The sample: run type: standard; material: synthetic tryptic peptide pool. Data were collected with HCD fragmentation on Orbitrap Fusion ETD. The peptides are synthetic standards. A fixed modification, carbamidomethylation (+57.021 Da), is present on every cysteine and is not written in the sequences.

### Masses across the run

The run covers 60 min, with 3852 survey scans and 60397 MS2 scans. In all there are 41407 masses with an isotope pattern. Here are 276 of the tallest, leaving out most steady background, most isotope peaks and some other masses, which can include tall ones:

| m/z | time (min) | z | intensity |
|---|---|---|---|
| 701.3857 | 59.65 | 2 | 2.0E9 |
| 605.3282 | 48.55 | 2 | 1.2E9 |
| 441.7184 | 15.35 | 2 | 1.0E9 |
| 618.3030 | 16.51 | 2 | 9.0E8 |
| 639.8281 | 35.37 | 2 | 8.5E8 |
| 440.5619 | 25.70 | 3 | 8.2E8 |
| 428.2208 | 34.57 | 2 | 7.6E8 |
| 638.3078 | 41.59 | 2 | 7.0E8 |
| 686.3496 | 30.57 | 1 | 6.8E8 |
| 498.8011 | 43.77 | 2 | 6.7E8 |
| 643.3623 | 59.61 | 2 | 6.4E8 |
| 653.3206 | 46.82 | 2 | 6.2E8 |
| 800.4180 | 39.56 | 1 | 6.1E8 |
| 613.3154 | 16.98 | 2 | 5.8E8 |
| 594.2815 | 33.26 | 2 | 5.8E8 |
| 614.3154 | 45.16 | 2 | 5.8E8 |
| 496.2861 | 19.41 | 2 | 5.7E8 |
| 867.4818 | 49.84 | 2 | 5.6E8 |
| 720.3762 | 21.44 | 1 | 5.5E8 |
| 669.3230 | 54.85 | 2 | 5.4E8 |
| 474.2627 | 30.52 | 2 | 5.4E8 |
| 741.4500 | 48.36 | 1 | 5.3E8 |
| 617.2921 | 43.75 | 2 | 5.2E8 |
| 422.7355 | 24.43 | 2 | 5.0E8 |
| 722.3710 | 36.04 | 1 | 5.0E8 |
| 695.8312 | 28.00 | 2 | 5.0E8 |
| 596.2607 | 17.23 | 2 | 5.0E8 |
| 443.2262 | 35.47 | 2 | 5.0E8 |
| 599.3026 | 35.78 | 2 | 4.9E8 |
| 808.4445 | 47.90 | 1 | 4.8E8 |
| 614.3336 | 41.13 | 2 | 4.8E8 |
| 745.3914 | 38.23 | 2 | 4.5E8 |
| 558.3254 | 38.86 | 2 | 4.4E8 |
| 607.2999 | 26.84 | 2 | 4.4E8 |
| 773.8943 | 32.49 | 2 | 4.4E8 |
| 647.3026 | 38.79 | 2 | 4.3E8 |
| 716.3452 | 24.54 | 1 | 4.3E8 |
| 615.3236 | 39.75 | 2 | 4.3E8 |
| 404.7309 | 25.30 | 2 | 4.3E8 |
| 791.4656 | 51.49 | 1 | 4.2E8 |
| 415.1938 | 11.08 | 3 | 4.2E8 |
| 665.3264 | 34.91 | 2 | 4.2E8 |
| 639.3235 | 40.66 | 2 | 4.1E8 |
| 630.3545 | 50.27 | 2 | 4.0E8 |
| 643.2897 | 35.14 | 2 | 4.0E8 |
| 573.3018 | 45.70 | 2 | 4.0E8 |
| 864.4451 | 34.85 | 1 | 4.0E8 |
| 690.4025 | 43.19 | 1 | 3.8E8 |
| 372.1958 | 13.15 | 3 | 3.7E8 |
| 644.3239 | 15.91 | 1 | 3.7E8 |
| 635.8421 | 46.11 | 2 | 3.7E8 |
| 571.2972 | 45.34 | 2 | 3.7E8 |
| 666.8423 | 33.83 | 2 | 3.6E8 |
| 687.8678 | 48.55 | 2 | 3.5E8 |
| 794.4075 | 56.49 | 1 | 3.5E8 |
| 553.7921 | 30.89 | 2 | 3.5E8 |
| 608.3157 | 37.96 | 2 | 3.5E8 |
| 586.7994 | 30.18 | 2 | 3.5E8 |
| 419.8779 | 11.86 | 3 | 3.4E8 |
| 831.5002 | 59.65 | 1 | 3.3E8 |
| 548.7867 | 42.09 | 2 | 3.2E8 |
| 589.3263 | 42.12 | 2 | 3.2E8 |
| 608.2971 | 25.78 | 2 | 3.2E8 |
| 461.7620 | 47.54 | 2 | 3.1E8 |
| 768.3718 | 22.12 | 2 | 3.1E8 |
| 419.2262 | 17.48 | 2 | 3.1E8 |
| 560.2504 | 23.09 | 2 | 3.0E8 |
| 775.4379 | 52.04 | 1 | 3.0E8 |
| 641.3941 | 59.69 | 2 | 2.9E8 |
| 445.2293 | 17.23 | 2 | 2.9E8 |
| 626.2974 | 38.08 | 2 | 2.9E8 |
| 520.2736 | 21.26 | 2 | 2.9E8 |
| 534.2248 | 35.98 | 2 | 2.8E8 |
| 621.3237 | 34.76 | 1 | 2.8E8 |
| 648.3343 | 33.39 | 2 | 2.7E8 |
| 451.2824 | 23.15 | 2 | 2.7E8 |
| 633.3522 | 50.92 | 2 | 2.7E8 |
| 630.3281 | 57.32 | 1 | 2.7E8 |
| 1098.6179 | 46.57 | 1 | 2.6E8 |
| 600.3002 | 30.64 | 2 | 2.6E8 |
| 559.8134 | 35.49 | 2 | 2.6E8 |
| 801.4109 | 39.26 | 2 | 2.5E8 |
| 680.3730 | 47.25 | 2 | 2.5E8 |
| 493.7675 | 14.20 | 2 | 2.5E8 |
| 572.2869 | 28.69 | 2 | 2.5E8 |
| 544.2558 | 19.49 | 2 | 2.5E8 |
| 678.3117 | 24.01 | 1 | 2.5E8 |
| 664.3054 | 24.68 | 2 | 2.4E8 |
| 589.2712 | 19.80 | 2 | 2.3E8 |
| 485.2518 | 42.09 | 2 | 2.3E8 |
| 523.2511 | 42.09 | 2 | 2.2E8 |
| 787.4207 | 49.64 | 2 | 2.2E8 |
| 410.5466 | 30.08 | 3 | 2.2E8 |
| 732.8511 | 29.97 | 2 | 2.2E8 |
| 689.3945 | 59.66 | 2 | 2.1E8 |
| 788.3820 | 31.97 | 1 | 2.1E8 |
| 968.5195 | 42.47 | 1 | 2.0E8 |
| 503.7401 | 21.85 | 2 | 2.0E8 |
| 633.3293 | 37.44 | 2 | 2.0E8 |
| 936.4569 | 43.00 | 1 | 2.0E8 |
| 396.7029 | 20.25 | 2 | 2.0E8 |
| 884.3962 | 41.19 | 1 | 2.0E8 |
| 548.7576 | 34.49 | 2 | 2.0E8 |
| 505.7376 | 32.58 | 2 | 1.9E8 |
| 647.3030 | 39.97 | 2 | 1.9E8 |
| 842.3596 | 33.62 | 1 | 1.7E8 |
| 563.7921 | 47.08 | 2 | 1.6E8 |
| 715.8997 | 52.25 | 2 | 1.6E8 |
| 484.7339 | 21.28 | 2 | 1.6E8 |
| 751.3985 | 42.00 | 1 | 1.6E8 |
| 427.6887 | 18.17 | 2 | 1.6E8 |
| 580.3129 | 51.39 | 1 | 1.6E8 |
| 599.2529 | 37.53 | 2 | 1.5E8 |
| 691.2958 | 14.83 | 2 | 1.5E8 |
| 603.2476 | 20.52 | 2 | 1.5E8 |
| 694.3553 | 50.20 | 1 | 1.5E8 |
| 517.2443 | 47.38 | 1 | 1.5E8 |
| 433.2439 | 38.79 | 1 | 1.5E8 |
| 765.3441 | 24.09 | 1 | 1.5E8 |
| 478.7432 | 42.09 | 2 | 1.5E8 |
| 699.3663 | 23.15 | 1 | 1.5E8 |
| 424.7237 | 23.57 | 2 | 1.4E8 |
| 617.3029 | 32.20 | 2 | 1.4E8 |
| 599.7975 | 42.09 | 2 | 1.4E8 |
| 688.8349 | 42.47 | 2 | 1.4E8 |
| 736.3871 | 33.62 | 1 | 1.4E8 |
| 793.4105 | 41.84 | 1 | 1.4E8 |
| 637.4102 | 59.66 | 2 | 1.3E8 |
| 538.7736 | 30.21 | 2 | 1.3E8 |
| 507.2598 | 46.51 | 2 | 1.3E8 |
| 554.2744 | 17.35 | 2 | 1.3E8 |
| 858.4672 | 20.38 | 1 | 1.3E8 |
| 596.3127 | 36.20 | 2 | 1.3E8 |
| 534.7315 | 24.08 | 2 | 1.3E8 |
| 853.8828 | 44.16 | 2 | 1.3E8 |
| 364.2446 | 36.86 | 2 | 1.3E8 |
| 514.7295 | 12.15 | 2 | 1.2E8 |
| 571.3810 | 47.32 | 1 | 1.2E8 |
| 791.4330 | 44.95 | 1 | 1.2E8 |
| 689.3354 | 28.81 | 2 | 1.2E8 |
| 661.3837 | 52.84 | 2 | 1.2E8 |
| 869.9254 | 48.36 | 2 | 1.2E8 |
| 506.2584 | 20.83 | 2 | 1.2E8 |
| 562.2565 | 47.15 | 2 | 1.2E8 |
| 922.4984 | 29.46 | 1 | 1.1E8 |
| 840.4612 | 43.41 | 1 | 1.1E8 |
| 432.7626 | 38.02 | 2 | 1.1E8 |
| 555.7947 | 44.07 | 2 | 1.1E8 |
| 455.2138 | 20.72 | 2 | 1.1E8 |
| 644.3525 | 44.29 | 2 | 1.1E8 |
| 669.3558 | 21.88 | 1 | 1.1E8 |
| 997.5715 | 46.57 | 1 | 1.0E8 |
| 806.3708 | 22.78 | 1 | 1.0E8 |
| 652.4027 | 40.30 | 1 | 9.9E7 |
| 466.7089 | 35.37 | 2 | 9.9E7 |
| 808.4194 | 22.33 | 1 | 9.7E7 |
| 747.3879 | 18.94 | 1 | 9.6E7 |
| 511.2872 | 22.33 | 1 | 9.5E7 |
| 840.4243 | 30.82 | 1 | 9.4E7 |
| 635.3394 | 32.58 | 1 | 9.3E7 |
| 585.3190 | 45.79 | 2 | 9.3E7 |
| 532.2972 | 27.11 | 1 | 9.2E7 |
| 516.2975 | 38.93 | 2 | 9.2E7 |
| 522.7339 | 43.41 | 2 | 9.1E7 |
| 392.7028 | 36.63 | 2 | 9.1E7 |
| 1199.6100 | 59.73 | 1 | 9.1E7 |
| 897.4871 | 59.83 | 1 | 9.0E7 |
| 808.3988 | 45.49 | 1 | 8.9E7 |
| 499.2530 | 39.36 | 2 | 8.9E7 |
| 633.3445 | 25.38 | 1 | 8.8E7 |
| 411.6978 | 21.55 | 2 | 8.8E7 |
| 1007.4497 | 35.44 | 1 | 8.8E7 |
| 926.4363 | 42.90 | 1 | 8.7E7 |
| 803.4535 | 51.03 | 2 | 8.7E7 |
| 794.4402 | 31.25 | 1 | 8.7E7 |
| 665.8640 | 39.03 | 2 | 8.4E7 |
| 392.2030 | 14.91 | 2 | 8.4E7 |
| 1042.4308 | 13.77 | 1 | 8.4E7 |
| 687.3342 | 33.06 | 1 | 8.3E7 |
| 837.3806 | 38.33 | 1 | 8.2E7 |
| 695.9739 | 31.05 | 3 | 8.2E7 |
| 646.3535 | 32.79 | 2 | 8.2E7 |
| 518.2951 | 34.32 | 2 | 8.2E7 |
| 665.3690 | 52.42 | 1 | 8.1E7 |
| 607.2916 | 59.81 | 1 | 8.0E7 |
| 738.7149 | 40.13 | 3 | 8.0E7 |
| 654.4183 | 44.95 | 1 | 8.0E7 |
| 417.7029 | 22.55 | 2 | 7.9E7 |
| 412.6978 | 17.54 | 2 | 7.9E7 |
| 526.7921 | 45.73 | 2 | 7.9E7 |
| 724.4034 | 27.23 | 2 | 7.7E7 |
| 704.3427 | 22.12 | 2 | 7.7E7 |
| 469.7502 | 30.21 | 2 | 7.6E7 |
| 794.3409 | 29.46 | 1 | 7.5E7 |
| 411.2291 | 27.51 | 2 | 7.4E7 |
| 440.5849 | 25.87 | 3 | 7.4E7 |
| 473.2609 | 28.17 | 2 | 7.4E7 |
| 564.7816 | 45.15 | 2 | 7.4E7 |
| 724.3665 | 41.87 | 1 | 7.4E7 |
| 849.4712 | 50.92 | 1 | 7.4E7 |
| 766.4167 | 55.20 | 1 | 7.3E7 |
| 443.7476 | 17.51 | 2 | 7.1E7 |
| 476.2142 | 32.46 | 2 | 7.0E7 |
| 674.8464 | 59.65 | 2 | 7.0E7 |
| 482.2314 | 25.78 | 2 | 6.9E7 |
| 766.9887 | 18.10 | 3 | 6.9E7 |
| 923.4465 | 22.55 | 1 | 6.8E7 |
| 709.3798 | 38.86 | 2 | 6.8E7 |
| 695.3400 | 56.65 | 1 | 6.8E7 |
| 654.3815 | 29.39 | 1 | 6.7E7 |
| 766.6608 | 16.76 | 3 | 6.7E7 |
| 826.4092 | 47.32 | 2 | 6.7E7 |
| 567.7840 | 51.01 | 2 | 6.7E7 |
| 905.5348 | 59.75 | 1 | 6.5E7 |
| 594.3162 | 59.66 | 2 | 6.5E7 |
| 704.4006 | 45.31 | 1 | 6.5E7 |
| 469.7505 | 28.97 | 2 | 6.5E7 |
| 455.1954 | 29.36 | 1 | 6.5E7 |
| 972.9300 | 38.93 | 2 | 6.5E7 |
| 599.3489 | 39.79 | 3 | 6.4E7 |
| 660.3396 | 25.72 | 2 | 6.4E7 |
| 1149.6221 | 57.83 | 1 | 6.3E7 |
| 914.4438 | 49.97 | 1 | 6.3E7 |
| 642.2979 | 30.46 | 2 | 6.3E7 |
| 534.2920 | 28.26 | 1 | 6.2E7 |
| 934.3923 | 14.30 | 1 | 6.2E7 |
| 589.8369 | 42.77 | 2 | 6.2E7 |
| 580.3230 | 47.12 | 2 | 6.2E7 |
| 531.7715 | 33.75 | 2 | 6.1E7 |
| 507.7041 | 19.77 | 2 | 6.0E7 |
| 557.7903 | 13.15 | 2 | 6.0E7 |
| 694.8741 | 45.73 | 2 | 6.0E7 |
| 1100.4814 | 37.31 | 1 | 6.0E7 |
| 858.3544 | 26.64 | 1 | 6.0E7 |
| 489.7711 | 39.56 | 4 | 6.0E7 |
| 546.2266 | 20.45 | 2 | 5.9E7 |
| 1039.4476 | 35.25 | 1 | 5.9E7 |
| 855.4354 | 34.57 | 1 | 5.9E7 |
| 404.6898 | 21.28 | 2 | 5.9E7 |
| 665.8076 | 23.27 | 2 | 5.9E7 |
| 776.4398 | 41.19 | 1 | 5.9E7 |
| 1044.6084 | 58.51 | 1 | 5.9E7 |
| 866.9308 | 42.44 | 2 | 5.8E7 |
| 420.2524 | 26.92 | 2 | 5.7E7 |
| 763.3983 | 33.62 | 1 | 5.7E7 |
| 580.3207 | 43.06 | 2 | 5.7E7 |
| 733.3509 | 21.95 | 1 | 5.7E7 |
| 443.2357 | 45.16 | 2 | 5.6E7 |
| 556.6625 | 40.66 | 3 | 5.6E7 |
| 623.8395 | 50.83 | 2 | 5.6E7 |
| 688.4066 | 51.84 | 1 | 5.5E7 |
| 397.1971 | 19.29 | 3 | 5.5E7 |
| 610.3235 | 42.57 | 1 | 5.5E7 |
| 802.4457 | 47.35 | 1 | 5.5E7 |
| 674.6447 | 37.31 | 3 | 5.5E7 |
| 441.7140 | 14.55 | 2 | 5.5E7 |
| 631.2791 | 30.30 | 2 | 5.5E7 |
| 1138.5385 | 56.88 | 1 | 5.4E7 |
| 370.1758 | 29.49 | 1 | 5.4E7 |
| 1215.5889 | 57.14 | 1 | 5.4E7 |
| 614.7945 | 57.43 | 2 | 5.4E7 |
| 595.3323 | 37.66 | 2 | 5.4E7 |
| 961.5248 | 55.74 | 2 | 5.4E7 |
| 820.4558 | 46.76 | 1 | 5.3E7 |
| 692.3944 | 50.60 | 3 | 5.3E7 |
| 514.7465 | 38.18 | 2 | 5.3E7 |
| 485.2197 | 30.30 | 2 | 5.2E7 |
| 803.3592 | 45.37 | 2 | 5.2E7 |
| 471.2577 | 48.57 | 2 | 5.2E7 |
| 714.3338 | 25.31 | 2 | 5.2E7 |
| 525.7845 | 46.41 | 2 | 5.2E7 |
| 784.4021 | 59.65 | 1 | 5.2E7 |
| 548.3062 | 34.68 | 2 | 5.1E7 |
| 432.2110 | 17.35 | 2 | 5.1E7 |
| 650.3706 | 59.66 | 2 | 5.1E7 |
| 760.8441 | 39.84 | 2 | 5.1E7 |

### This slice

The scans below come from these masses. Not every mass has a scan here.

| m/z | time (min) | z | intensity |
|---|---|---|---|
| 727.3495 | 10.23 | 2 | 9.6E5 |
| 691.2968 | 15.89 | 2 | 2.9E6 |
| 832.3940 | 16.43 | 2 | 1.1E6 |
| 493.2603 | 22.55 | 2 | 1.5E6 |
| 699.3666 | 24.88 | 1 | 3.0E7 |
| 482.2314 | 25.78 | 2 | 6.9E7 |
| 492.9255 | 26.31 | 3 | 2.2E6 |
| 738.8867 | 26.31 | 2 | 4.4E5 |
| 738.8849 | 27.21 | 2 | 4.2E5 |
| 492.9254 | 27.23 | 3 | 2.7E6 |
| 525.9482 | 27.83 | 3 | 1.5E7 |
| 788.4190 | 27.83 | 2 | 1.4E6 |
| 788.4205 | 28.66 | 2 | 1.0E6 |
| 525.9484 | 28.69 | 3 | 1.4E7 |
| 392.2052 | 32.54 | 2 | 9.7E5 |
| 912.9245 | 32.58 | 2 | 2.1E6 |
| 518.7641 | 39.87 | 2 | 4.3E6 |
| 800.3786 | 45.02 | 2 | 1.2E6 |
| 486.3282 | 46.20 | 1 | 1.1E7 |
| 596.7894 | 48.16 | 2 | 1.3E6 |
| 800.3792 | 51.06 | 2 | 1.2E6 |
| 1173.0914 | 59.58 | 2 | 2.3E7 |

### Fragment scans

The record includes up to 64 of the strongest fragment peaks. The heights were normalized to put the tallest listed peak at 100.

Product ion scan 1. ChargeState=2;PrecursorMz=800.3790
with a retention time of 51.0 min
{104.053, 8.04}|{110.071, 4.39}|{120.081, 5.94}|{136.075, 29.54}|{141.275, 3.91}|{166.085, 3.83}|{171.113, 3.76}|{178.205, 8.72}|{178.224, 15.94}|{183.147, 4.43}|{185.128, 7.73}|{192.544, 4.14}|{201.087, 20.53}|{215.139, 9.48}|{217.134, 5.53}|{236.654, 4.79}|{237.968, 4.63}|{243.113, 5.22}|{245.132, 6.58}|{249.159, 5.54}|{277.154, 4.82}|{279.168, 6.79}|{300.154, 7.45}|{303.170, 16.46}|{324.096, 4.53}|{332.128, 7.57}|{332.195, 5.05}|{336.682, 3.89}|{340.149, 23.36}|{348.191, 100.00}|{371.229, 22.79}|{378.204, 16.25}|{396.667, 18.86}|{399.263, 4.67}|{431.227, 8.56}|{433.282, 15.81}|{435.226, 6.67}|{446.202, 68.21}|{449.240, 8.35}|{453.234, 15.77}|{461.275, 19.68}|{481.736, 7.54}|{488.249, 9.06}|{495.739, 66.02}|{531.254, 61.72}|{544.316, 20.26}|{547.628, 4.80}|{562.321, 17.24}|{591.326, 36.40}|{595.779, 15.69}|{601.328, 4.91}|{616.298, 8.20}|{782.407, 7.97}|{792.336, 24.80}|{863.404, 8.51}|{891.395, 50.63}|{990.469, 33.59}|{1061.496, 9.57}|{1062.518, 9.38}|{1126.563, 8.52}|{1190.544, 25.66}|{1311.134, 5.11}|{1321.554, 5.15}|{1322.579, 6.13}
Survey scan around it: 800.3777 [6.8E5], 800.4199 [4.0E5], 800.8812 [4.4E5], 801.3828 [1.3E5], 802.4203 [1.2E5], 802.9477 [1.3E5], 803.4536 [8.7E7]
What it could be:
* M[Oxidation]DRSSAQVVAEMLF, very strong
Assigned peaks: 104.053 (immonium M), 120.081 (immonium F), 166.085 (y1), 171.113 (internal VA), 201.087 (internal AE), 217.134 (internal ML-CO), 245.132 (internal ML), 279.168 (y2), 300.154 (internal VAE), 332.128 (internal AEM), 396.667 (b7²⁺), 446.202 (b8²⁺), 495.739 (b9²⁺), 531.254 (b10²⁺), 595.779 (b11²⁺), 792.336 (b7), 863.404 (a8), 891.395 (b8), 990.469 (b9), 1061.496 (b10), 1190.544 (b11)

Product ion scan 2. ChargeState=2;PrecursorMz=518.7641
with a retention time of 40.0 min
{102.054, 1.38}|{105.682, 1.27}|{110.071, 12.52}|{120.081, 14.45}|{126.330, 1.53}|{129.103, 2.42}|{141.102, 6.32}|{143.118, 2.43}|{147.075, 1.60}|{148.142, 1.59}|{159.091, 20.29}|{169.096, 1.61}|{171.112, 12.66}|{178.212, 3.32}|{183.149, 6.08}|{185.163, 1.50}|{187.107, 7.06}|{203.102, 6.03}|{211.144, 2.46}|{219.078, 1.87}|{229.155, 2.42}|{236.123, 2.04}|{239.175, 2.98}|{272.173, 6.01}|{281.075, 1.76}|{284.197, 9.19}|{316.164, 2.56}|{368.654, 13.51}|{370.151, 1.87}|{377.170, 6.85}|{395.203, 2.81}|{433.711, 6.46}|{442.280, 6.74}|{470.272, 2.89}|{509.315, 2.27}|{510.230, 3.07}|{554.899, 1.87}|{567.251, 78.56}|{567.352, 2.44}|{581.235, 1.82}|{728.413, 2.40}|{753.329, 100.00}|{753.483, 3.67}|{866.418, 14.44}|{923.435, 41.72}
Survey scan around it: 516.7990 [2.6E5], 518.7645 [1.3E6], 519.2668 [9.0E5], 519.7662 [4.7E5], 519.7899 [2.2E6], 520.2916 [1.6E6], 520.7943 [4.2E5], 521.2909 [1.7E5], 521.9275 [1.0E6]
What it could be:
* GLLWGDRGY, moderate
Assigned peaks: 143.118 (a2), 159.091 (immonium W), 171.112 (b2), 284.197 (b3), 368.654 (y6-NH3²⁺), 377.170 (y6²⁺), 395.203 (y3), 433.711 (y7²⁺), 442.280 (a4), 470.272 (b4), 510.230 (y4), 567.251 (y5), 753.329 (y6), 866.418 (y7)

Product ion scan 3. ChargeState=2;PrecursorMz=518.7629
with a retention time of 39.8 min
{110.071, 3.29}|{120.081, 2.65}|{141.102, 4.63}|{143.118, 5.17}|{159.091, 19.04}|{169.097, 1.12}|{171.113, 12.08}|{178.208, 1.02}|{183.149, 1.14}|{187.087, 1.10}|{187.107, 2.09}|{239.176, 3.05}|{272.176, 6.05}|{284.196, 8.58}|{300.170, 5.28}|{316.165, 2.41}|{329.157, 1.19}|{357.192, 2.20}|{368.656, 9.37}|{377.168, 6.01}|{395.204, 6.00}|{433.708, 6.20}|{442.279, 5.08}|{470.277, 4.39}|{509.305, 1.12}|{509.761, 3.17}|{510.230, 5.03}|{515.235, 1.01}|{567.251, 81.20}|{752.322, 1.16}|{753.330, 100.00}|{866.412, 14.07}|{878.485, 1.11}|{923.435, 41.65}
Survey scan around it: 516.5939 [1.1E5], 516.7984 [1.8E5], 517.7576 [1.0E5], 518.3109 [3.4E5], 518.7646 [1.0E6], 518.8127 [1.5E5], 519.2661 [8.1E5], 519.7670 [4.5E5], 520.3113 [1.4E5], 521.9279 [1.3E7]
What it could be:
* GLLWGDRGY, moderate
Assigned peaks: 143.118 (a2), 159.091 (immonium W), 171.113 (b2), 272.176 (internal LW-CO), 284.196 (b3), 300.170 (internal LW), 329.157 (internal GDR), 357.192 (internal LWG), 368.656 (y6-NH3²⁺), 377.168 (y6²⁺), 395.204 (y3), 433.708 (y7²⁺), 442.279 (a4), 470.277 (b4), 509.761 (prec-H2O²⁺), 510.230 (y4), 515.235 (internal WGDR), 567.251 (y5), 753.330 (y6), 866.412 (y7)

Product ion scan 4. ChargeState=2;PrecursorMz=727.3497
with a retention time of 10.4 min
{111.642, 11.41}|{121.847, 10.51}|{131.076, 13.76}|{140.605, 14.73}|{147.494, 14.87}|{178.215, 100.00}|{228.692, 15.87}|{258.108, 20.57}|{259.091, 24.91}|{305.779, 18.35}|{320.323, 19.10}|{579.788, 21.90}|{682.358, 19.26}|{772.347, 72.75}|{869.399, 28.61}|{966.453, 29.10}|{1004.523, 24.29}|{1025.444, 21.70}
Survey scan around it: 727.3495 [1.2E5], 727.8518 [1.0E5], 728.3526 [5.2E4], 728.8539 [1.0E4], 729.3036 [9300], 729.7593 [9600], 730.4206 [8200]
What it could be:
* KQGSSPPPPQSSQE, strong
Assigned peaks: 258.108 (y2-H2O), 259.091 (y2-NH3), 682.358 (b7), 772.347 (y7), 869.399 (y8), 966.453 (y9), 1004.523 (b10)

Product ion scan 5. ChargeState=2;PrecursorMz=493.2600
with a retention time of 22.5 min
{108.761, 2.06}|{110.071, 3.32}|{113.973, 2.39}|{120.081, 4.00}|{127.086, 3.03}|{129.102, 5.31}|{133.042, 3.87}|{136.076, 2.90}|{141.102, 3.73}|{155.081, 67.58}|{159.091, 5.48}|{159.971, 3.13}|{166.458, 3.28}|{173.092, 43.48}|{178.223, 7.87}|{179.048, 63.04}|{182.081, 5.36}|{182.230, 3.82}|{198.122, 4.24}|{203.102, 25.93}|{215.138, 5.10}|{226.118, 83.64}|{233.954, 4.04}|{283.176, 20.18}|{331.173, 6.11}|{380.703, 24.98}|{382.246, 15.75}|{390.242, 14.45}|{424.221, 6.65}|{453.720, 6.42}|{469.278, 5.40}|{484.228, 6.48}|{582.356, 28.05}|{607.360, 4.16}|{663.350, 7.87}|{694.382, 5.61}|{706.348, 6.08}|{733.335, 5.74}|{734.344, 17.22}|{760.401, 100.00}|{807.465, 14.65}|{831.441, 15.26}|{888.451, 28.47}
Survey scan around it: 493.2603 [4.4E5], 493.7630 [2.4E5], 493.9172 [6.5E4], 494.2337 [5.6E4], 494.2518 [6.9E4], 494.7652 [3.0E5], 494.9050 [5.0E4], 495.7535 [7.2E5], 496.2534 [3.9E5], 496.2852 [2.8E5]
What it could be:
* PGAPGKVSIC, very strong
Assigned peaks: 127.086 (a2), 133.042 (immonium C(cam)), 155.081 (b2), 179.048 (y1), 198.122 (a3), 226.118 (b3), 283.176 (internal PGK), 380.703 (y7²⁺), 382.246 (internal PGKV), 469.278 (internal PGKVS), 582.356 (internal PGKVSI), 607.360 (b7), 663.350 (y6), 694.382 (b8), 760.401 (y7), 807.465 (b9), 831.441 (y8), 888.451 (y9)

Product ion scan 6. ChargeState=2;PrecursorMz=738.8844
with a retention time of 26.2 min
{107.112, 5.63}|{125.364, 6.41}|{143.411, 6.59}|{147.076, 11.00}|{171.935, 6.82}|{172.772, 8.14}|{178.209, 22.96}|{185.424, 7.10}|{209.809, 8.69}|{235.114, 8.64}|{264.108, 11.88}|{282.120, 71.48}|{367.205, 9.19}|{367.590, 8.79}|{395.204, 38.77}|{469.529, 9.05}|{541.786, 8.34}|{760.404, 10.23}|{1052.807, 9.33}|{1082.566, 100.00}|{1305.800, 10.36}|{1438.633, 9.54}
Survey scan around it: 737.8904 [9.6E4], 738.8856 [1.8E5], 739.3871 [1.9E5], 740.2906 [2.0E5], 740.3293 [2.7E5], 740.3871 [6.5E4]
What it could be:
* SGHLPPGAPGKVSIC, weak
Assigned peaks: 264.108 (b3-H2O), 282.120 (b3), 395.204 (b4), 541.786 (y11²⁺), 760.404 (y7), 1082.566 (y11)

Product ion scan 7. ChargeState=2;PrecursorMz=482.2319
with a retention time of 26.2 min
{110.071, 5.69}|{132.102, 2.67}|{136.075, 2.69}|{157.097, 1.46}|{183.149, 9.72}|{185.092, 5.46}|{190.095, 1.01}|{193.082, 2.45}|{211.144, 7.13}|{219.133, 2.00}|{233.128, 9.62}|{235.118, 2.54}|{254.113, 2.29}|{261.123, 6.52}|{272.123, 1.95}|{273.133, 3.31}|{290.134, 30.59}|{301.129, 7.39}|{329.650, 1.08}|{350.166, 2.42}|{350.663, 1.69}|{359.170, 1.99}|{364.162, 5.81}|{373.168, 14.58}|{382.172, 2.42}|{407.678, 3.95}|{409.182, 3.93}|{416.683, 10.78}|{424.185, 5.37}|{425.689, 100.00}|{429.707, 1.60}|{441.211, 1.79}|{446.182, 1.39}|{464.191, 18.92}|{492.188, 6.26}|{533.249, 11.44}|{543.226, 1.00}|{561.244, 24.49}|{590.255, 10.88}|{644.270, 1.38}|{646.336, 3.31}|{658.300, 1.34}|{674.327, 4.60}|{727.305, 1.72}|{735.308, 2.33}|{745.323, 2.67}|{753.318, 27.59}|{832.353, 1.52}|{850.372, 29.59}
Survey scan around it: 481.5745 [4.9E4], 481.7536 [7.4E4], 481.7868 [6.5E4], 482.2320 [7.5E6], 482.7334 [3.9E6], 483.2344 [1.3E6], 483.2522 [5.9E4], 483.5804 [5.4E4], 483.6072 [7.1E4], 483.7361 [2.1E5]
What it could be:
* LPYYHPSS, very strong
Assigned peaks: 110.071 (immonium H), 136.075 (immonium Y), 157.097 (internal PS-CO), 183.149 (a2), 185.092 (internal PS), 193.082 (y2), 211.144 (b2), 233.128 (internal PY-CO), 235.118 (internal HP), 261.123 (internal PY), 272.123 (y3-H2O), 273.133 (internal YH-CO), 290.134 (y3), 301.129 (internal YH), 409.182 (y4-H2O), 416.683 (y7-H2O²⁺), 424.185 (internal PYY), 425.689 (y7²⁺), 429.707 (b7²⁺), 464.191 (internal YYH), 561.244 (internal PYYH), 590.255 (y5), 646.336 (a5), 658.300 (internal PYYHP), 674.327 (b5), 735.308 (y6-H2O), 745.323 (internal PYYHPS), 753.318 (y6), 832.353 (y7-H2O), 850.372 (y7)

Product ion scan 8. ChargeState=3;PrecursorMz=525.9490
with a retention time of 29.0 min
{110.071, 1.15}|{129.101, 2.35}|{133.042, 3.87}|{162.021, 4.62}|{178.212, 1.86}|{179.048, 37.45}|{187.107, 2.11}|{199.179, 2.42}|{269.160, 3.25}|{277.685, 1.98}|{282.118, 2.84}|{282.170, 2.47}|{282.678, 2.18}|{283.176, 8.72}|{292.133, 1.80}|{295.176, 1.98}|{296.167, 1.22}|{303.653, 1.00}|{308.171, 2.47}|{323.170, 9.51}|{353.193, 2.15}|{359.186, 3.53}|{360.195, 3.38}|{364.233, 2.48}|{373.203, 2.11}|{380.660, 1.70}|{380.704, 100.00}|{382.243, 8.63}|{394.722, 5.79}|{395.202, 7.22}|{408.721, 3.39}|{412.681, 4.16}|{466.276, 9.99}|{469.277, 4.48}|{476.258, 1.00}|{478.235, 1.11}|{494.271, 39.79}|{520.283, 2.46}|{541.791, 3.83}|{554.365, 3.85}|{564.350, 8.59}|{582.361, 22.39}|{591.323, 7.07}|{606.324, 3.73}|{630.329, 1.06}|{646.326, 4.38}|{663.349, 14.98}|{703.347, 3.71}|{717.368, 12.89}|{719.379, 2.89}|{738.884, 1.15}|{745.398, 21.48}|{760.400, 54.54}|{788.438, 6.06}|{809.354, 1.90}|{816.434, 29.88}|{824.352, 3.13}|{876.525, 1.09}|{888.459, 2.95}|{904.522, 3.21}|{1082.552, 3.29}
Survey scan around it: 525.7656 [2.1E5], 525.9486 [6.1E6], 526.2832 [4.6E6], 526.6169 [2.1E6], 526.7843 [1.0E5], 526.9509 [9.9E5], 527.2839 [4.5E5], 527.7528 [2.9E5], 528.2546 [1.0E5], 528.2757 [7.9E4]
Compared with scan 5, this peptide measures about 590.32 Da heavier. Shared peaks include that scan's y1, y6, y7, y7²⁺ and y9. Shifted by that mass: that scan's b2 to 745.398 (b8 here), b3 to 816.434 (b9 here).
What it could be:
* VSGHLPPGAPGKVSIC, very strong
Assigned peaks: 110.071 (immonium H), 133.042 (immonium C(cam)), 179.048 (y1), 187.107 (b2), 282.118 (internal SGH), 283.176 (internal PGK), 292.133 (y2), 296.167 (b6²⁺), 308.171 (internal GHL), 323.170 (y6-H2O²⁺), 373.203 (b8²⁺), 380.704 (y7²⁺), 382.243 (internal PGKV), 395.202 (internal SGHL), 408.721 (b9²⁺), 466.276 (a5), 469.277 (internal PGKVS), 476.258 (b5-H2O), 478.235 (y4), 494.271 (b5), 541.791 (y11²⁺), 582.361 (internal PGKVSI), 591.323 (b6), 606.324 (y5), 646.326 (y6-NH3), 663.349 (y6), 738.884 (y15²⁺), 745.398 (b8), 760.400 (y7), 788.438 (a9), 816.434 (b9), 888.459 (y9)

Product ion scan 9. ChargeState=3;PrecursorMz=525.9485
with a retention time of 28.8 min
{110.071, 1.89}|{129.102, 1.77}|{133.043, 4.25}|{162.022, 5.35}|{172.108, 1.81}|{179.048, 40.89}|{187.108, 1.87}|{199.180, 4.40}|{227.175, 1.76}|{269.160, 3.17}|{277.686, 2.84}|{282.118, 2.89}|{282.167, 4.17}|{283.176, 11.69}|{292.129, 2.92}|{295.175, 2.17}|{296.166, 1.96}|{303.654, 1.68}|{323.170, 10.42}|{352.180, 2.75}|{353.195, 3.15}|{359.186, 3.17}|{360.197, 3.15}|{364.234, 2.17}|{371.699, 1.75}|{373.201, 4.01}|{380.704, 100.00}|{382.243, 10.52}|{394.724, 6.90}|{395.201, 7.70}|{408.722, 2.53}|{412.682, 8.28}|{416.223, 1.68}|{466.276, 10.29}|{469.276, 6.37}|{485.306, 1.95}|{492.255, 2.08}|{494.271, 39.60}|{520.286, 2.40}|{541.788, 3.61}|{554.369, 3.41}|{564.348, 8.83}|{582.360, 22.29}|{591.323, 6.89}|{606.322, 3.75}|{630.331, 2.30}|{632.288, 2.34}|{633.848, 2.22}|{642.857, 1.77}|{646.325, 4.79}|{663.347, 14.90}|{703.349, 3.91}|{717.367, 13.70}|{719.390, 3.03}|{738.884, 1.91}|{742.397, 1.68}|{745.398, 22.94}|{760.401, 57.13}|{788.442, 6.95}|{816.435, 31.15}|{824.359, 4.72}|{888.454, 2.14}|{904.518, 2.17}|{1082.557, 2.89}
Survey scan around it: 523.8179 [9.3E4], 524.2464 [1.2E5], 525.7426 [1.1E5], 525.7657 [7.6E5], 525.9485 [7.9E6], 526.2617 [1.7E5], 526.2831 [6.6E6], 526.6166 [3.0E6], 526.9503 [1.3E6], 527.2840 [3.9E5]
The same precursor as scan 8 and at about the same time. Recurring here: scan 8's y2, y5, y6, y7, y7²⁺, y9, y11²⁺ and y15²⁺.
What it could be:
* VSGHLPPGAPGKVSIC, very strong
Assigned peaks: 110.071 (immonium H), 133.043 (immonium C(cam)), 179.048 (y1), 187.108 (b2), 282.118 (internal SGH), 283.176 (internal PGK), 292.129 (y2), 296.166 (b6²⁺), 323.170 (y6-H2O²⁺), 371.699 (y7-H2O²⁺), 373.201 (b8²⁺), 380.704 (y7²⁺), 382.243 (internal PGKV), 395.201 (internal SGHL), 408.722 (b9²⁺), 416.223 (y8²⁺), 466.276 (a5), 469.276 (internal PGKVS), 494.271 (b5), 541.788 (y11²⁺), 582.360 (internal PGKVSI), 591.323 (b6), 606.322 (y5), 633.848 (b14-H2O²⁺), 642.857 (b14²⁺), 646.325 (y6-NH3), 663.347 (y6), 738.884 (y15²⁺), 742.397 (y7-H2O), 745.398 (b8), 760.401 (y7), 788.442 (a9), 816.435 (b9), 888.454 (y9), 1082.557 (y11)

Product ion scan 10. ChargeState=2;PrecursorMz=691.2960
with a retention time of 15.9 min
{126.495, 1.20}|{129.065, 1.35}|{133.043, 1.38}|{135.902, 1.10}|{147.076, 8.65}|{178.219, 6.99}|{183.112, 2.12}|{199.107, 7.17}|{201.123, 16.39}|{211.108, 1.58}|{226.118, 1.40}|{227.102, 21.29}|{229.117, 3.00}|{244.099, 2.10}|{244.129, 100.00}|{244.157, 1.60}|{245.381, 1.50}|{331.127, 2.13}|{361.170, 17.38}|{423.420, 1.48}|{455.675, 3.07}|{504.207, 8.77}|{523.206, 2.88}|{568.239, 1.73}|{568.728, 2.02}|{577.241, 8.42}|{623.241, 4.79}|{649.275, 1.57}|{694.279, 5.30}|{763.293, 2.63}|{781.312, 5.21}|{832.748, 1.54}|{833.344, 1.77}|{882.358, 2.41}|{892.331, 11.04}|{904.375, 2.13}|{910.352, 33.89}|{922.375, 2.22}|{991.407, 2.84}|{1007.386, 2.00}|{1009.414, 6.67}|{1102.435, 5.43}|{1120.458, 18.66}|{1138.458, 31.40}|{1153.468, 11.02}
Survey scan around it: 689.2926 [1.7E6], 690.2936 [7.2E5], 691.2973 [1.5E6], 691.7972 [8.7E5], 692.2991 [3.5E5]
What it could be:
* EVPGEHSDASEPQ, strong
Assigned peaks: 129.065 (y1-H2O), 147.076 (y1), 201.123 (a2), 211.108 (b2-H2O), 226.118 (y2-H2O), 227.102 (y2-NH3), 229.117 (b2), 244.129 (y2), 568.239 (y11-H2O²⁺), 568.728 (y11-NH3²⁺), 577.241 (y11²⁺), 623.241 (internal PGEHSD), 833.344 (b8-H2O), 904.375 (b9-H2O), 922.375 (b9), 991.407 (b10-H2O), 1009.414 (b10), 1120.458 (b11-H2O), 1138.458 (b11), 1153.468 (y11)

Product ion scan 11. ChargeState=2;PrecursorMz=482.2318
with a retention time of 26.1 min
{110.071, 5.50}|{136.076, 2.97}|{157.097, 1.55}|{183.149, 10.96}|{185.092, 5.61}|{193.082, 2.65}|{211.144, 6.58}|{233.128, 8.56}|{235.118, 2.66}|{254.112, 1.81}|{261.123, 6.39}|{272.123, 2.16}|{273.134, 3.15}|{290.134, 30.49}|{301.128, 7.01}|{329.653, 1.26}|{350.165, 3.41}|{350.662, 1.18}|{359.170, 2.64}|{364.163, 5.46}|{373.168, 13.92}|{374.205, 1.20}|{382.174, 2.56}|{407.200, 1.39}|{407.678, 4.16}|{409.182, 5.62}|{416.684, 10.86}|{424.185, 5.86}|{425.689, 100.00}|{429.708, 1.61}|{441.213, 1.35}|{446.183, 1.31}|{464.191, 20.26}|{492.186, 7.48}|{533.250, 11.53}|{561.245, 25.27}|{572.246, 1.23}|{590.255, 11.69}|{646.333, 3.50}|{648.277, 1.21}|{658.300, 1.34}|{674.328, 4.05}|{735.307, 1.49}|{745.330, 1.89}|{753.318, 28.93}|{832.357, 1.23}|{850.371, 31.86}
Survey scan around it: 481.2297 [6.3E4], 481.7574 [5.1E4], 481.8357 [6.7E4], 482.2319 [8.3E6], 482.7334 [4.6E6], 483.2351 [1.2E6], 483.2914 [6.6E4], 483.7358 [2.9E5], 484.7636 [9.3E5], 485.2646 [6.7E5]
The same precursor as scan 7 and at about the same time. Recurring here: that scan's b5, b7²⁺, y2, y3, y5, y6, y7 and y7²⁺.
What it could be:
* LPYYHPSS, very strong
Assigned peaks: 110.071 (immonium H), 136.076 (immonium Y), 157.097 (internal PS-CO), 183.149 (a2), 185.092 (internal PS), 193.082 (y2), 211.144 (b2), 233.128 (internal PY-CO), 235.118 (internal HP), 261.123 (internal PY), 272.123 (y3-H2O), 273.134 (internal YH-CO), 290.134 (y3), 301.128 (internal YH), 374.205 (b3), 409.182 (y4-H2O), 416.684 (y7-H2O²⁺), 424.185 (internal PYY), 425.689 (y7²⁺), 429.708 (b7²⁺), 464.191 (internal YYH), 561.245 (internal PYYH), 572.246 (y5-H2O), 590.255 (y5), 646.333 (a5), 658.300 (internal PYYHP), 674.328 (b5), 735.307 (y6-H2O), 745.330 (internal PYYHPS), 753.318 (y6), 832.357 (y7-H2O), 850.371 (y7)

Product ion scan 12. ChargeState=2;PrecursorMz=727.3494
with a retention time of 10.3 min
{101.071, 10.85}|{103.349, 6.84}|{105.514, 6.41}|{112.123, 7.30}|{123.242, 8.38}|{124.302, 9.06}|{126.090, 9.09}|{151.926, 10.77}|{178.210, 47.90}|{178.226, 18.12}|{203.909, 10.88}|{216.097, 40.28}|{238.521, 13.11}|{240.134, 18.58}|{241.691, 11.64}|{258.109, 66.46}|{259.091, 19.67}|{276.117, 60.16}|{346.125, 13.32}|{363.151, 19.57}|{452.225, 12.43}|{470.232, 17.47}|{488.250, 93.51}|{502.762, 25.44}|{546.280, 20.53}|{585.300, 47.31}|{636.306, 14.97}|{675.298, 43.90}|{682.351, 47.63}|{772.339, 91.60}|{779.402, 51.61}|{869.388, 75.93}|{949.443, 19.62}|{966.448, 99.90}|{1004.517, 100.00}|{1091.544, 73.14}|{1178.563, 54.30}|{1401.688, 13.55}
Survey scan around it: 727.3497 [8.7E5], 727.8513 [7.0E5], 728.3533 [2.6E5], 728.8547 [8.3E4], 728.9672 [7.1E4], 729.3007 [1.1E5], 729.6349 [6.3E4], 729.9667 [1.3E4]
Same precursor as scan 4 and at about the same time. Recurring here: that scan's b7, b10, y7, y8 and y9.
What it could be:
* KQGSSPPPPQSSQE, very strong
Assigned peaks: 101.071 (immonium Q), 216.097 (internal QS), 240.134 (b2-NH3), 258.109 (y2-H2O), 259.091 (y2-NH3), 276.117 (y2), 346.125 (y3-NH3), 363.151 (y3), 470.232 (b5-H2O), 488.250 (b5), 502.762 (b10²⁺), 546.280 (b11²⁺), 585.300 (b6), 675.298 (y6), 682.351 (b7), 772.339 (y7), 779.402 (b8), 869.388 (y8), 949.443 (y9-NH3), 966.448 (y9), 1004.517 (b10), 1091.544 (b11), 1178.563 (b12)

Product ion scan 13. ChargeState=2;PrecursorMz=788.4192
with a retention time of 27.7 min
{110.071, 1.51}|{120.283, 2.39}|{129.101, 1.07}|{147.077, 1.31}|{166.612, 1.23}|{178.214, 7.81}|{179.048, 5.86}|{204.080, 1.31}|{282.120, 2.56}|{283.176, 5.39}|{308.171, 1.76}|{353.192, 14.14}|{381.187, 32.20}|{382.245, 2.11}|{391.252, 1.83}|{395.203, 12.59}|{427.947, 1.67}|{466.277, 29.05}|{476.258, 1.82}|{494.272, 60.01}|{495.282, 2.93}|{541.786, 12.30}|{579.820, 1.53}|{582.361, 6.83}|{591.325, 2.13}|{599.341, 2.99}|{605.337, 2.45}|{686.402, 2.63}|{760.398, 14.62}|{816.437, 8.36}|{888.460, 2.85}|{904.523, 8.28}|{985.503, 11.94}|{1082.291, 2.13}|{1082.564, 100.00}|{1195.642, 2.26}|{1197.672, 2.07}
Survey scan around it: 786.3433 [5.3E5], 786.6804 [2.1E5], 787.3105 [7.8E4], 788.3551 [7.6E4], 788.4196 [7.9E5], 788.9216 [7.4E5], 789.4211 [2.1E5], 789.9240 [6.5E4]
Same neutral mass as scan 9, at another charge. Shared peaks include scan 9's b5, b6, b9, y1, y7, y9, y11 and y11²⁺.
What it could be:
* VSGHLPPGAPGKVSIC, strong
Assigned peaks: 110.071 (immonium H), 179.048 (y1), 282.120 (internal SGH), 283.176 (internal PGK), 308.171 (internal GHL), 353.192 (a4), 381.187 (b4), 382.245 (internal PGKV), 395.203 (internal SGHL), 466.277 (a5), 476.258 (b5-H2O), 494.272 (b5), 541.786 (y11²⁺), 582.361 (internal PGKVSI), 591.325 (b6), 599.341 (b13²⁺), 760.398 (y7), 816.437 (b9), 888.460 (y9), 985.503 (y10), 1082.564 (y11), 1195.642 (y12), 1197.672 (b13)

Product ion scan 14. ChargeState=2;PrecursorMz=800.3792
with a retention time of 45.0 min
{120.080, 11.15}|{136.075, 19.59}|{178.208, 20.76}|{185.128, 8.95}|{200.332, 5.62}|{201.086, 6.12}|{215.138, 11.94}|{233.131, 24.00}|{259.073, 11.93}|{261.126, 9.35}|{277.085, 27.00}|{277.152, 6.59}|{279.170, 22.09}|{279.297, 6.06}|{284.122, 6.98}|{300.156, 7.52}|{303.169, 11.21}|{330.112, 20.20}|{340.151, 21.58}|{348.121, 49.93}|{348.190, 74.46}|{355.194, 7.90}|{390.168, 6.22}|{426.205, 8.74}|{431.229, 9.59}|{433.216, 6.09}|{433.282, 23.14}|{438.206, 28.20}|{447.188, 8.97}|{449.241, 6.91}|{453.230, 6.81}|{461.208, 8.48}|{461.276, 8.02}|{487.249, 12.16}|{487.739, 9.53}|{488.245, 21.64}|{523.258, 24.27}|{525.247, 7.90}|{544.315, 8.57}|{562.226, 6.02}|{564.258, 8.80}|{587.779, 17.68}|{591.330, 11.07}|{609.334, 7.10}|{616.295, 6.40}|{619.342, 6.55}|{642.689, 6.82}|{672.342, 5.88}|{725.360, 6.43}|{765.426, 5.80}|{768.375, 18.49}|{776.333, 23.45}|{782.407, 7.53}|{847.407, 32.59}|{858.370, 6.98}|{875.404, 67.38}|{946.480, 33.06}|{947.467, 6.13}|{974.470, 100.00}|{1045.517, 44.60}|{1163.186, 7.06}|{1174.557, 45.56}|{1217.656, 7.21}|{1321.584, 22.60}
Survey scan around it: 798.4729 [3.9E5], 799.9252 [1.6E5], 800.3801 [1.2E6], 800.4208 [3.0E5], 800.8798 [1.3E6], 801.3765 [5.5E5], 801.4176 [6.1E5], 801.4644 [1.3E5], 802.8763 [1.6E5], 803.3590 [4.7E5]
What it could be:
* MDRSSAQVVAEM[Oxidation]LF, strong
Assigned peaks: 120.080 (immonium F), 279.170 (y2), 300.156 (internal VAE), 330.112 (internal AEM[Oxidation]-H2O), 348.121 (internal AEM[Oxidation]), 390.168 (internal EM[Oxidation]L), 426.205 (y3), 438.206 (b8²⁺), 447.188 (internal VAEM[Oxidation]), 461.208 (internal AEM[Oxidation]L), 487.739 (b9²⁺), 523.258 (b10²⁺), 587.779 (b11²⁺), 768.375 (prec-CH4SO²⁺), 776.333 (b7), 847.407 (a8), 858.370 (b8-NH3), 875.404 (b8), 946.480 (a9), 974.470 (b9), 1045.517 (b10), 1174.557 (b11), 1321.584 (b12)

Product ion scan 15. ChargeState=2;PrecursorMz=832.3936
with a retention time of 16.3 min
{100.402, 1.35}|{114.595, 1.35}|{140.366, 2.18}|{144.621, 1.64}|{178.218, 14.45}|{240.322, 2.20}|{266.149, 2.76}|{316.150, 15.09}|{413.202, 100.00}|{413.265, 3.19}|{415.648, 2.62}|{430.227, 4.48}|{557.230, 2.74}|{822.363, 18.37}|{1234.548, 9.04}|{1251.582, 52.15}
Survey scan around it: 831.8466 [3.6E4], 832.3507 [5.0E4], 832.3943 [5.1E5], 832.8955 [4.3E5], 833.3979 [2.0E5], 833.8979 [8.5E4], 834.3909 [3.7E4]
What it could be:
* KATEPPPSQEGEPPAE, weak
Assigned peaks: 266.149 (internal PPA), 316.150 (y3), 413.202 (y4), 430.227 (b4), 1234.548 (y12), 1251.582 (b12)

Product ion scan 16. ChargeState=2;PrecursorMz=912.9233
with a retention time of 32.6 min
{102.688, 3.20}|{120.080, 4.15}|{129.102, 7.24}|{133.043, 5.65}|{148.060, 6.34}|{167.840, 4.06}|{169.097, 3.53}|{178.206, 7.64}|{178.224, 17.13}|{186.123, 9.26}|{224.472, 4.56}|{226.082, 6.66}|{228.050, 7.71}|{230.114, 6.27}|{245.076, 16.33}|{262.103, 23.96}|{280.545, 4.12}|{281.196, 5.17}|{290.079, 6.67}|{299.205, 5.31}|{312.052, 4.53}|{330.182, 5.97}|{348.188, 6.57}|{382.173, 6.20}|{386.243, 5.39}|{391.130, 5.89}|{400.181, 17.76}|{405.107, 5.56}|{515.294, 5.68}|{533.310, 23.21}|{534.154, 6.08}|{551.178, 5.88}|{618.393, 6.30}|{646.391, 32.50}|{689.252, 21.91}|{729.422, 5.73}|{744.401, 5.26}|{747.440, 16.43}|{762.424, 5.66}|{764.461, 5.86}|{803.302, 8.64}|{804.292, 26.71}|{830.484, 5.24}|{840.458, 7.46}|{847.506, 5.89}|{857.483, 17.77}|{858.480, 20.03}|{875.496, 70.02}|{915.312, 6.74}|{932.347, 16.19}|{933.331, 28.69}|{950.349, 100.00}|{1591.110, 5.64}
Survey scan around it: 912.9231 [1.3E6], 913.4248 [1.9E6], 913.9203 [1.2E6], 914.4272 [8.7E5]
What it could be:
* GKLSFITQPSNTCENE, very strong
Assigned peaks: 120.080 (immonium F), 133.043 (immonium C(cam)), 148.060 (y1), 169.097 (b2-NH3), 186.123 (b2), 230.114 (internal TQ), 245.076 (y2-NH3), 262.103 (y2), 281.196 (b3-H2O), 290.079 (internal CE), 299.205 (b3), 386.243 (b4), 391.130 (internal TCE), 400.181 (internal PSNT), 515.294 (b5-H2O), 533.310 (b5), 534.154 (y4-NH3), 551.178 (y4), 618.393 (a6), 646.391 (b6), 689.252 (internal PSNTCE), 729.422 (b7-H2O), 747.440 (b7), 847.506 (a8), 857.483 (b8-H2O), 858.480 (b8-NH3), 875.496 (b8), 932.347 (y8-H2O), 933.331 (y8-NH3), 950.349 (y8)

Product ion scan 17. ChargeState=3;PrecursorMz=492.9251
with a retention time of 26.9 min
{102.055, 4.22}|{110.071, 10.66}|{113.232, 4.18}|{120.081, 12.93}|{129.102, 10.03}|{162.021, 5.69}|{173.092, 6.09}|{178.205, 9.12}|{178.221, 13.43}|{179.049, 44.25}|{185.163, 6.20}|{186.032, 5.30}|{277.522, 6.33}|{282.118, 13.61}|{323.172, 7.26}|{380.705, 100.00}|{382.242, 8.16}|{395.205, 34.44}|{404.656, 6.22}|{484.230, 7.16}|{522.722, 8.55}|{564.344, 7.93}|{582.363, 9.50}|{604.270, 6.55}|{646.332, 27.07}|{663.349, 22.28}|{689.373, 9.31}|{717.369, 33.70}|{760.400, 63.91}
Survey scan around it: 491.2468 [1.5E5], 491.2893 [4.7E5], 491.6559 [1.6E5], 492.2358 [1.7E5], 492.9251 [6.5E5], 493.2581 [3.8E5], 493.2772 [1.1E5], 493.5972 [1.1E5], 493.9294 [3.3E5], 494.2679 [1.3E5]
Relative to scan 9, this peptide measures about 99.07 Da lighter. Recurring here: scan 9's y1, y6, y7 and y7²⁺. Moved by the same mass: that scan's b5 to 395.205 (b4 here), b8 to 646.332 (b7 here), b9 to 717.369 (b8 here).
What it could be:
* SGHLPPGAPGKVSIC, strong
Assigned peaks: 110.071 (immonium H), 179.049 (y1), 282.118 (b3), 323.172 (y6-H2O²⁺), 380.705 (y7²⁺), 382.242 (internal PGKV), 395.205 (b4), 582.363 (internal PGKVSI), 646.332 (b7), 663.349 (y6), 689.373 (a8), 717.369 (b8), 760.400 (y7)

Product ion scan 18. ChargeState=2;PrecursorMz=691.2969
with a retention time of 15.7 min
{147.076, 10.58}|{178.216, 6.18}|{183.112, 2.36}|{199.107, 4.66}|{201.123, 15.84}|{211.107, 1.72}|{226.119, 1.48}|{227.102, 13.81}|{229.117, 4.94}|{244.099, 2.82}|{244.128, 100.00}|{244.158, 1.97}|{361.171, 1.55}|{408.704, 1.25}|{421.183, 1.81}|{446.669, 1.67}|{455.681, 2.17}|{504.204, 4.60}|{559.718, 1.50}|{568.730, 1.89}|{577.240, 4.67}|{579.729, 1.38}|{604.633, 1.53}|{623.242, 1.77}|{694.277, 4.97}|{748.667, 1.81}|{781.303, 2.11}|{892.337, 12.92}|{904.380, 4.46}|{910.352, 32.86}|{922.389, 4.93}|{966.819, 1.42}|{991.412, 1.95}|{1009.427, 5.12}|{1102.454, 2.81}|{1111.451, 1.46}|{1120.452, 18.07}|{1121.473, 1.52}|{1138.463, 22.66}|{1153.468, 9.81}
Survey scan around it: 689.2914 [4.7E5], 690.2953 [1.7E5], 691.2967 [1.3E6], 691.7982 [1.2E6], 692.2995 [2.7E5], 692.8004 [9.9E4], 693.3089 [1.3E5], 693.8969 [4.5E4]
The same precursor as scan 10 and at about the same time. Recurring here: scan 10's b2, b9, b10, b11, y1, y2, y11 and y11²⁺.
What it could be:
* EVPGEHSDASEPQ, strong
Assigned peaks: 147.076 (y1), 201.123 (a2), 211.107 (b2-H2O), 226.119 (y2-H2O), 227.102 (y2-NH3), 229.117 (b2), 244.128 (y2), 421.183 (internal PGEH), 568.730 (y11-NH3²⁺), 577.240 (y11²⁺), 623.242 (internal PGEHSD), 904.380 (b9-H2O), 922.389 (b9), 991.412 (b10-H2O), 1009.427 (b10), 1120.452 (b11-H2O), 1138.463 (b11), 1153.468 (y11)

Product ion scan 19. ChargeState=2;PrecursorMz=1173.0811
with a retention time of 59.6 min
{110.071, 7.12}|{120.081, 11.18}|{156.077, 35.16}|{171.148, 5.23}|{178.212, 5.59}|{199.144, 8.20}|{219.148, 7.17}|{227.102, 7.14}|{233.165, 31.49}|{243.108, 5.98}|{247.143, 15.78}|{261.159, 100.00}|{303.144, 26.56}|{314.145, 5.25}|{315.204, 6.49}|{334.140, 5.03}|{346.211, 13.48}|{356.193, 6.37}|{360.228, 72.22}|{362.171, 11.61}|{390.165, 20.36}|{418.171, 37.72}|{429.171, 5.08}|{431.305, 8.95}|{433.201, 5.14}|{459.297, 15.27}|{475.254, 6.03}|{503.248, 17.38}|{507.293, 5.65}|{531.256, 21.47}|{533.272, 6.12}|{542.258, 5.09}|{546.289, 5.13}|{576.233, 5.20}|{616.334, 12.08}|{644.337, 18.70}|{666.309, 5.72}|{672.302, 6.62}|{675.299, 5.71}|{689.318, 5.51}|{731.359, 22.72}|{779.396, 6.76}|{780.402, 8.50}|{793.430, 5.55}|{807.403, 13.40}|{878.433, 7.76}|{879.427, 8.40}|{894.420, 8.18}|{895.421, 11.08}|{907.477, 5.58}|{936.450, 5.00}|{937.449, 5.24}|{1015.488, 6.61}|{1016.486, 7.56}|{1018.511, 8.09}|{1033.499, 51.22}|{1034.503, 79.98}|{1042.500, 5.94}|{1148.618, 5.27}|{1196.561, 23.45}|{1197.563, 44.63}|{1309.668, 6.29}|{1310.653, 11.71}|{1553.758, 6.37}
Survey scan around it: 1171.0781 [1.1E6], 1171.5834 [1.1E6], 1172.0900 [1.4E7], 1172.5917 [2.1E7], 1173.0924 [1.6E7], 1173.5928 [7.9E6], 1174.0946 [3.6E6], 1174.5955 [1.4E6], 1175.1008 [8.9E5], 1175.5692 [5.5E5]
What it could be:
* IFVVFDAN[Deamidated]QIYPEYLIDFH selected as M+1, moderate
* IFVVFDANQ[Deamidated]IYPEYLIDFH selected as M+1, very weak
Assigned peaks for the first candidate: 110.071 (immonium H), 120.081 (immonium F), 156.077 (y1), 171.148 (internal VV-CO), 199.144 (internal VV), 219.148 (internal FV-CO), 227.102 (internal PE), 233.165 (a2), 247.143 (internal FV), 261.159 (b2), 303.144 (y2), 334.140 (internal FDA), 346.211 (internal FVV), 360.228 (b3), 362.171 (internal VFD), 390.165 (internal YPE), 418.171 (y3), 431.305 (a4), 459.297 (b4), 503.248 (internal IYPE), 531.256 (y4), 616.334 (internal PEYLI), 644.337 (y5), 731.359 (internal PEYLID), 807.403 (y6), 936.450 (y7), 937.449 (y7 iso1), 1015.488 (y8-H2O), 1016.486 (y8-H2O iso1), 1033.499 (y8), 1034.503 (y8 iso1), 1042.500 (y17²⁺), 1196.561 (y9), 1197.563 (y9 iso1)

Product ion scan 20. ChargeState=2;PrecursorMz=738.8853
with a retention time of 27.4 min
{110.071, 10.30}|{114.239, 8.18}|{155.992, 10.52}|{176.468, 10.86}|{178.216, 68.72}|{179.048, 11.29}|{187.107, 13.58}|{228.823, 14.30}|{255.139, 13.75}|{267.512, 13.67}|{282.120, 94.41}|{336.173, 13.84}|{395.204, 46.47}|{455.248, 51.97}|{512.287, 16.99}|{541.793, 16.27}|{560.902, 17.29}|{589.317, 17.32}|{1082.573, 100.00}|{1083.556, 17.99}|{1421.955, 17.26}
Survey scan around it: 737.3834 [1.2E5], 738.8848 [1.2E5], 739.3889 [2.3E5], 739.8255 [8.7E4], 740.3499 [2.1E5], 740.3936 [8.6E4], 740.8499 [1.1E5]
Same neutral mass as scan 17, in a different charge state and at about the same time. The peaks in common include that scan's b3, b4 and y1.
What it could be:
* SGHLPPGAPGKVSIC, strong
Assigned peaks: 110.071 (immonium H), 179.048 (y1), 187.107 (internal VS), 282.120 (b3), 395.204 (b4), 541.793 (y11²⁺), 589.317 (b6), 1082.573 (y11)

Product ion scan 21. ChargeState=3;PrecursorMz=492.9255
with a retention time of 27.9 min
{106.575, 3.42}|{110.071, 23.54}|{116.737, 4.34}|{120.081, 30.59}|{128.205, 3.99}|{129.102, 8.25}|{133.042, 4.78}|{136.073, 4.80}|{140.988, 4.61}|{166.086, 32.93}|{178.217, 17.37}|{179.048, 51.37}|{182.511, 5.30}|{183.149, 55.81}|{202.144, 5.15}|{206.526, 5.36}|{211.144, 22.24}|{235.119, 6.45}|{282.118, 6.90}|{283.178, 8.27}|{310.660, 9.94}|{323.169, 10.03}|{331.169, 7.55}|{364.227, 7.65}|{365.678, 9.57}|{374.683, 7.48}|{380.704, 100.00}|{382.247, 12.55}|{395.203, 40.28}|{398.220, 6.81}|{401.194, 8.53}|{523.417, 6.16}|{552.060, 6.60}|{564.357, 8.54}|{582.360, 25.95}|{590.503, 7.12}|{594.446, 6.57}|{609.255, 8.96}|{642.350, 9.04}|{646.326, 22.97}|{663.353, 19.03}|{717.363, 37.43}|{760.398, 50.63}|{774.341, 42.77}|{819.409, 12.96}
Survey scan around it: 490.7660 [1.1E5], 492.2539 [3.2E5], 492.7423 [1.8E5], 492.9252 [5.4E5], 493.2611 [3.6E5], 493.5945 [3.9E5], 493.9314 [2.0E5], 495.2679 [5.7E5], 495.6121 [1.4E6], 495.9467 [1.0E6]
Same precursor as scan 17. Recurring here: scan 17's b3, b4, b7, b8, y1, y6, y7 and y7²⁺.
What it could be:
* SGHLPPGAPGKVSIC, strong
Assigned peaks: 110.071 (immonium H), 133.042 (immonium C(cam)), 179.048 (y1), 183.149 (internal LP-CO), 211.144 (internal LP), 282.118 (b3), 323.169 (y6-H2O²⁺), 380.704 (y7²⁺), 382.247 (internal PGKV), 395.203 (b4), 582.360 (internal PGKVSI), 646.326 (b7), 663.353 (y6), 717.363 (b8), 760.398 (y7)

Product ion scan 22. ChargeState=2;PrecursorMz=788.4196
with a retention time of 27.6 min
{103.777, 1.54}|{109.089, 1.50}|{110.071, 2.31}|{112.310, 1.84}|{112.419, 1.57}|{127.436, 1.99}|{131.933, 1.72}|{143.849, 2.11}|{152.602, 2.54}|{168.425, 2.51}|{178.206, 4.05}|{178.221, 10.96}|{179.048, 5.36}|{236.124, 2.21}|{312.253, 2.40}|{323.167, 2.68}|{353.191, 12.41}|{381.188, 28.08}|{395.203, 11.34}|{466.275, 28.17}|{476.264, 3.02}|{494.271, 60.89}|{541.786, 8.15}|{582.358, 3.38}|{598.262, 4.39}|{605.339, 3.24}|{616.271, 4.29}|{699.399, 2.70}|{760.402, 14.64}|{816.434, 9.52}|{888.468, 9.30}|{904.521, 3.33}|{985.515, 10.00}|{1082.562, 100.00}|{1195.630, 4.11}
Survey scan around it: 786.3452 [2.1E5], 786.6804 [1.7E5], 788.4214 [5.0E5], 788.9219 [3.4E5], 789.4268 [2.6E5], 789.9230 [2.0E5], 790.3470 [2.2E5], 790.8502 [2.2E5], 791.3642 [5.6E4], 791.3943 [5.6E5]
The same neutral mass as scan 8, at another charge. Shared peaks include that scan's b5, b9, y1, y7, y9 and y11²⁺.
What it could be:
* VSGHLPPGAPGKVSIC, strong
Assigned peaks: 110.071 (immonium H), 179.048 (y1), 353.191 (a4), 381.188 (b4), 395.203 (internal SGHL), 466.275 (a5), 476.264 (b5-H2O), 494.271 (b5), 541.786 (y11²⁺), 582.358 (internal PGKVSI), 699.399 (b15²⁺), 760.402 (y7), 816.434 (b9), 888.468 (y9), 985.515 (y10), 1082.562 (y11)

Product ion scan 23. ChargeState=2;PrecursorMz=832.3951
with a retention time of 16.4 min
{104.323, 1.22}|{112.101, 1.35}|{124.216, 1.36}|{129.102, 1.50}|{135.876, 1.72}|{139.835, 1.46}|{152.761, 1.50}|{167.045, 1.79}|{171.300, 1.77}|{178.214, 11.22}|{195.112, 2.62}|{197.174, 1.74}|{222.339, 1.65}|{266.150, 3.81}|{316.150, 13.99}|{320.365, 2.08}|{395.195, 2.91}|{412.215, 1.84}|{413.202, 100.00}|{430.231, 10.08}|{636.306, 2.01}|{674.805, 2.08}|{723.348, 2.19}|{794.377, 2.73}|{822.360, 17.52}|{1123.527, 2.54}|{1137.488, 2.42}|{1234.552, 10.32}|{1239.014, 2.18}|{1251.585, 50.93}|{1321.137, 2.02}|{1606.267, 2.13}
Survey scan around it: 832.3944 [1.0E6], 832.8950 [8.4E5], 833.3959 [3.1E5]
What it could be:
* KATEPPPSQEGEPPAE, strong
Assigned peaks: 195.112 (internal PP), 266.150 (internal PPA), 316.150 (y3), 395.195 (y4-H2O), 412.215 (b4-H2O), 413.202 (y4), 430.231 (b4), 723.348 (b14²⁺), 1234.552 (y12), 1251.585 (b12)

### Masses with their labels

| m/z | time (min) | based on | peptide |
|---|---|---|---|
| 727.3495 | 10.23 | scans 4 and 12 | KQGSSPPPPQSSQE |
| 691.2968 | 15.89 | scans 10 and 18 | EVPGEHSDASEPQ |
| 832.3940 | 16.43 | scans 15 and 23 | KATEPPPSQEGEPPAE |
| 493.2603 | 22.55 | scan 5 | PGAPGKVSIC |
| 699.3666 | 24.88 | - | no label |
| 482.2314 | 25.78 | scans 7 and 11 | LPYYHPSS |
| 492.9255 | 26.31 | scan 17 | SGHLPPGAPGKVSIC |
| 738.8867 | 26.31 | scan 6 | SGHLPPGAPGKVSIC (uncertain) |
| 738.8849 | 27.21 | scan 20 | SGHLPPGAPGKVSIC |
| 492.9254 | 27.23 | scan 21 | SGHLPPGAPGKVSIC |
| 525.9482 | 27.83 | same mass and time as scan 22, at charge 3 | VSGHLPPGAPGKVSIC |
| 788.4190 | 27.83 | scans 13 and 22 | VSGHLPPGAPGKVSIC |
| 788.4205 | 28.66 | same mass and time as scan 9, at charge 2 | VSGHLPPGAPGKVSIC |
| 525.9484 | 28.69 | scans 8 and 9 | VSGHLPPGAPGKVSIC |
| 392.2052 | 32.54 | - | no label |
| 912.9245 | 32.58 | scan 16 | GKLSFITQPSNTCENE |
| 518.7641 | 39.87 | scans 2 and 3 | GLLWGDRGY (uncertain) |
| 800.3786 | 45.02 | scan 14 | MDRSSAQVVAEM[Oxidation]LF |
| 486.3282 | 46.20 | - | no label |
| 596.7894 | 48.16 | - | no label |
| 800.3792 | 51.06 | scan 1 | M[Oxidation]DRSSAQVVAEMLF |
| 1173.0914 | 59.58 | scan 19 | IFVVFDAN[Deamidated]QIYPEYLIDFH selected as M+1 (uncertain) |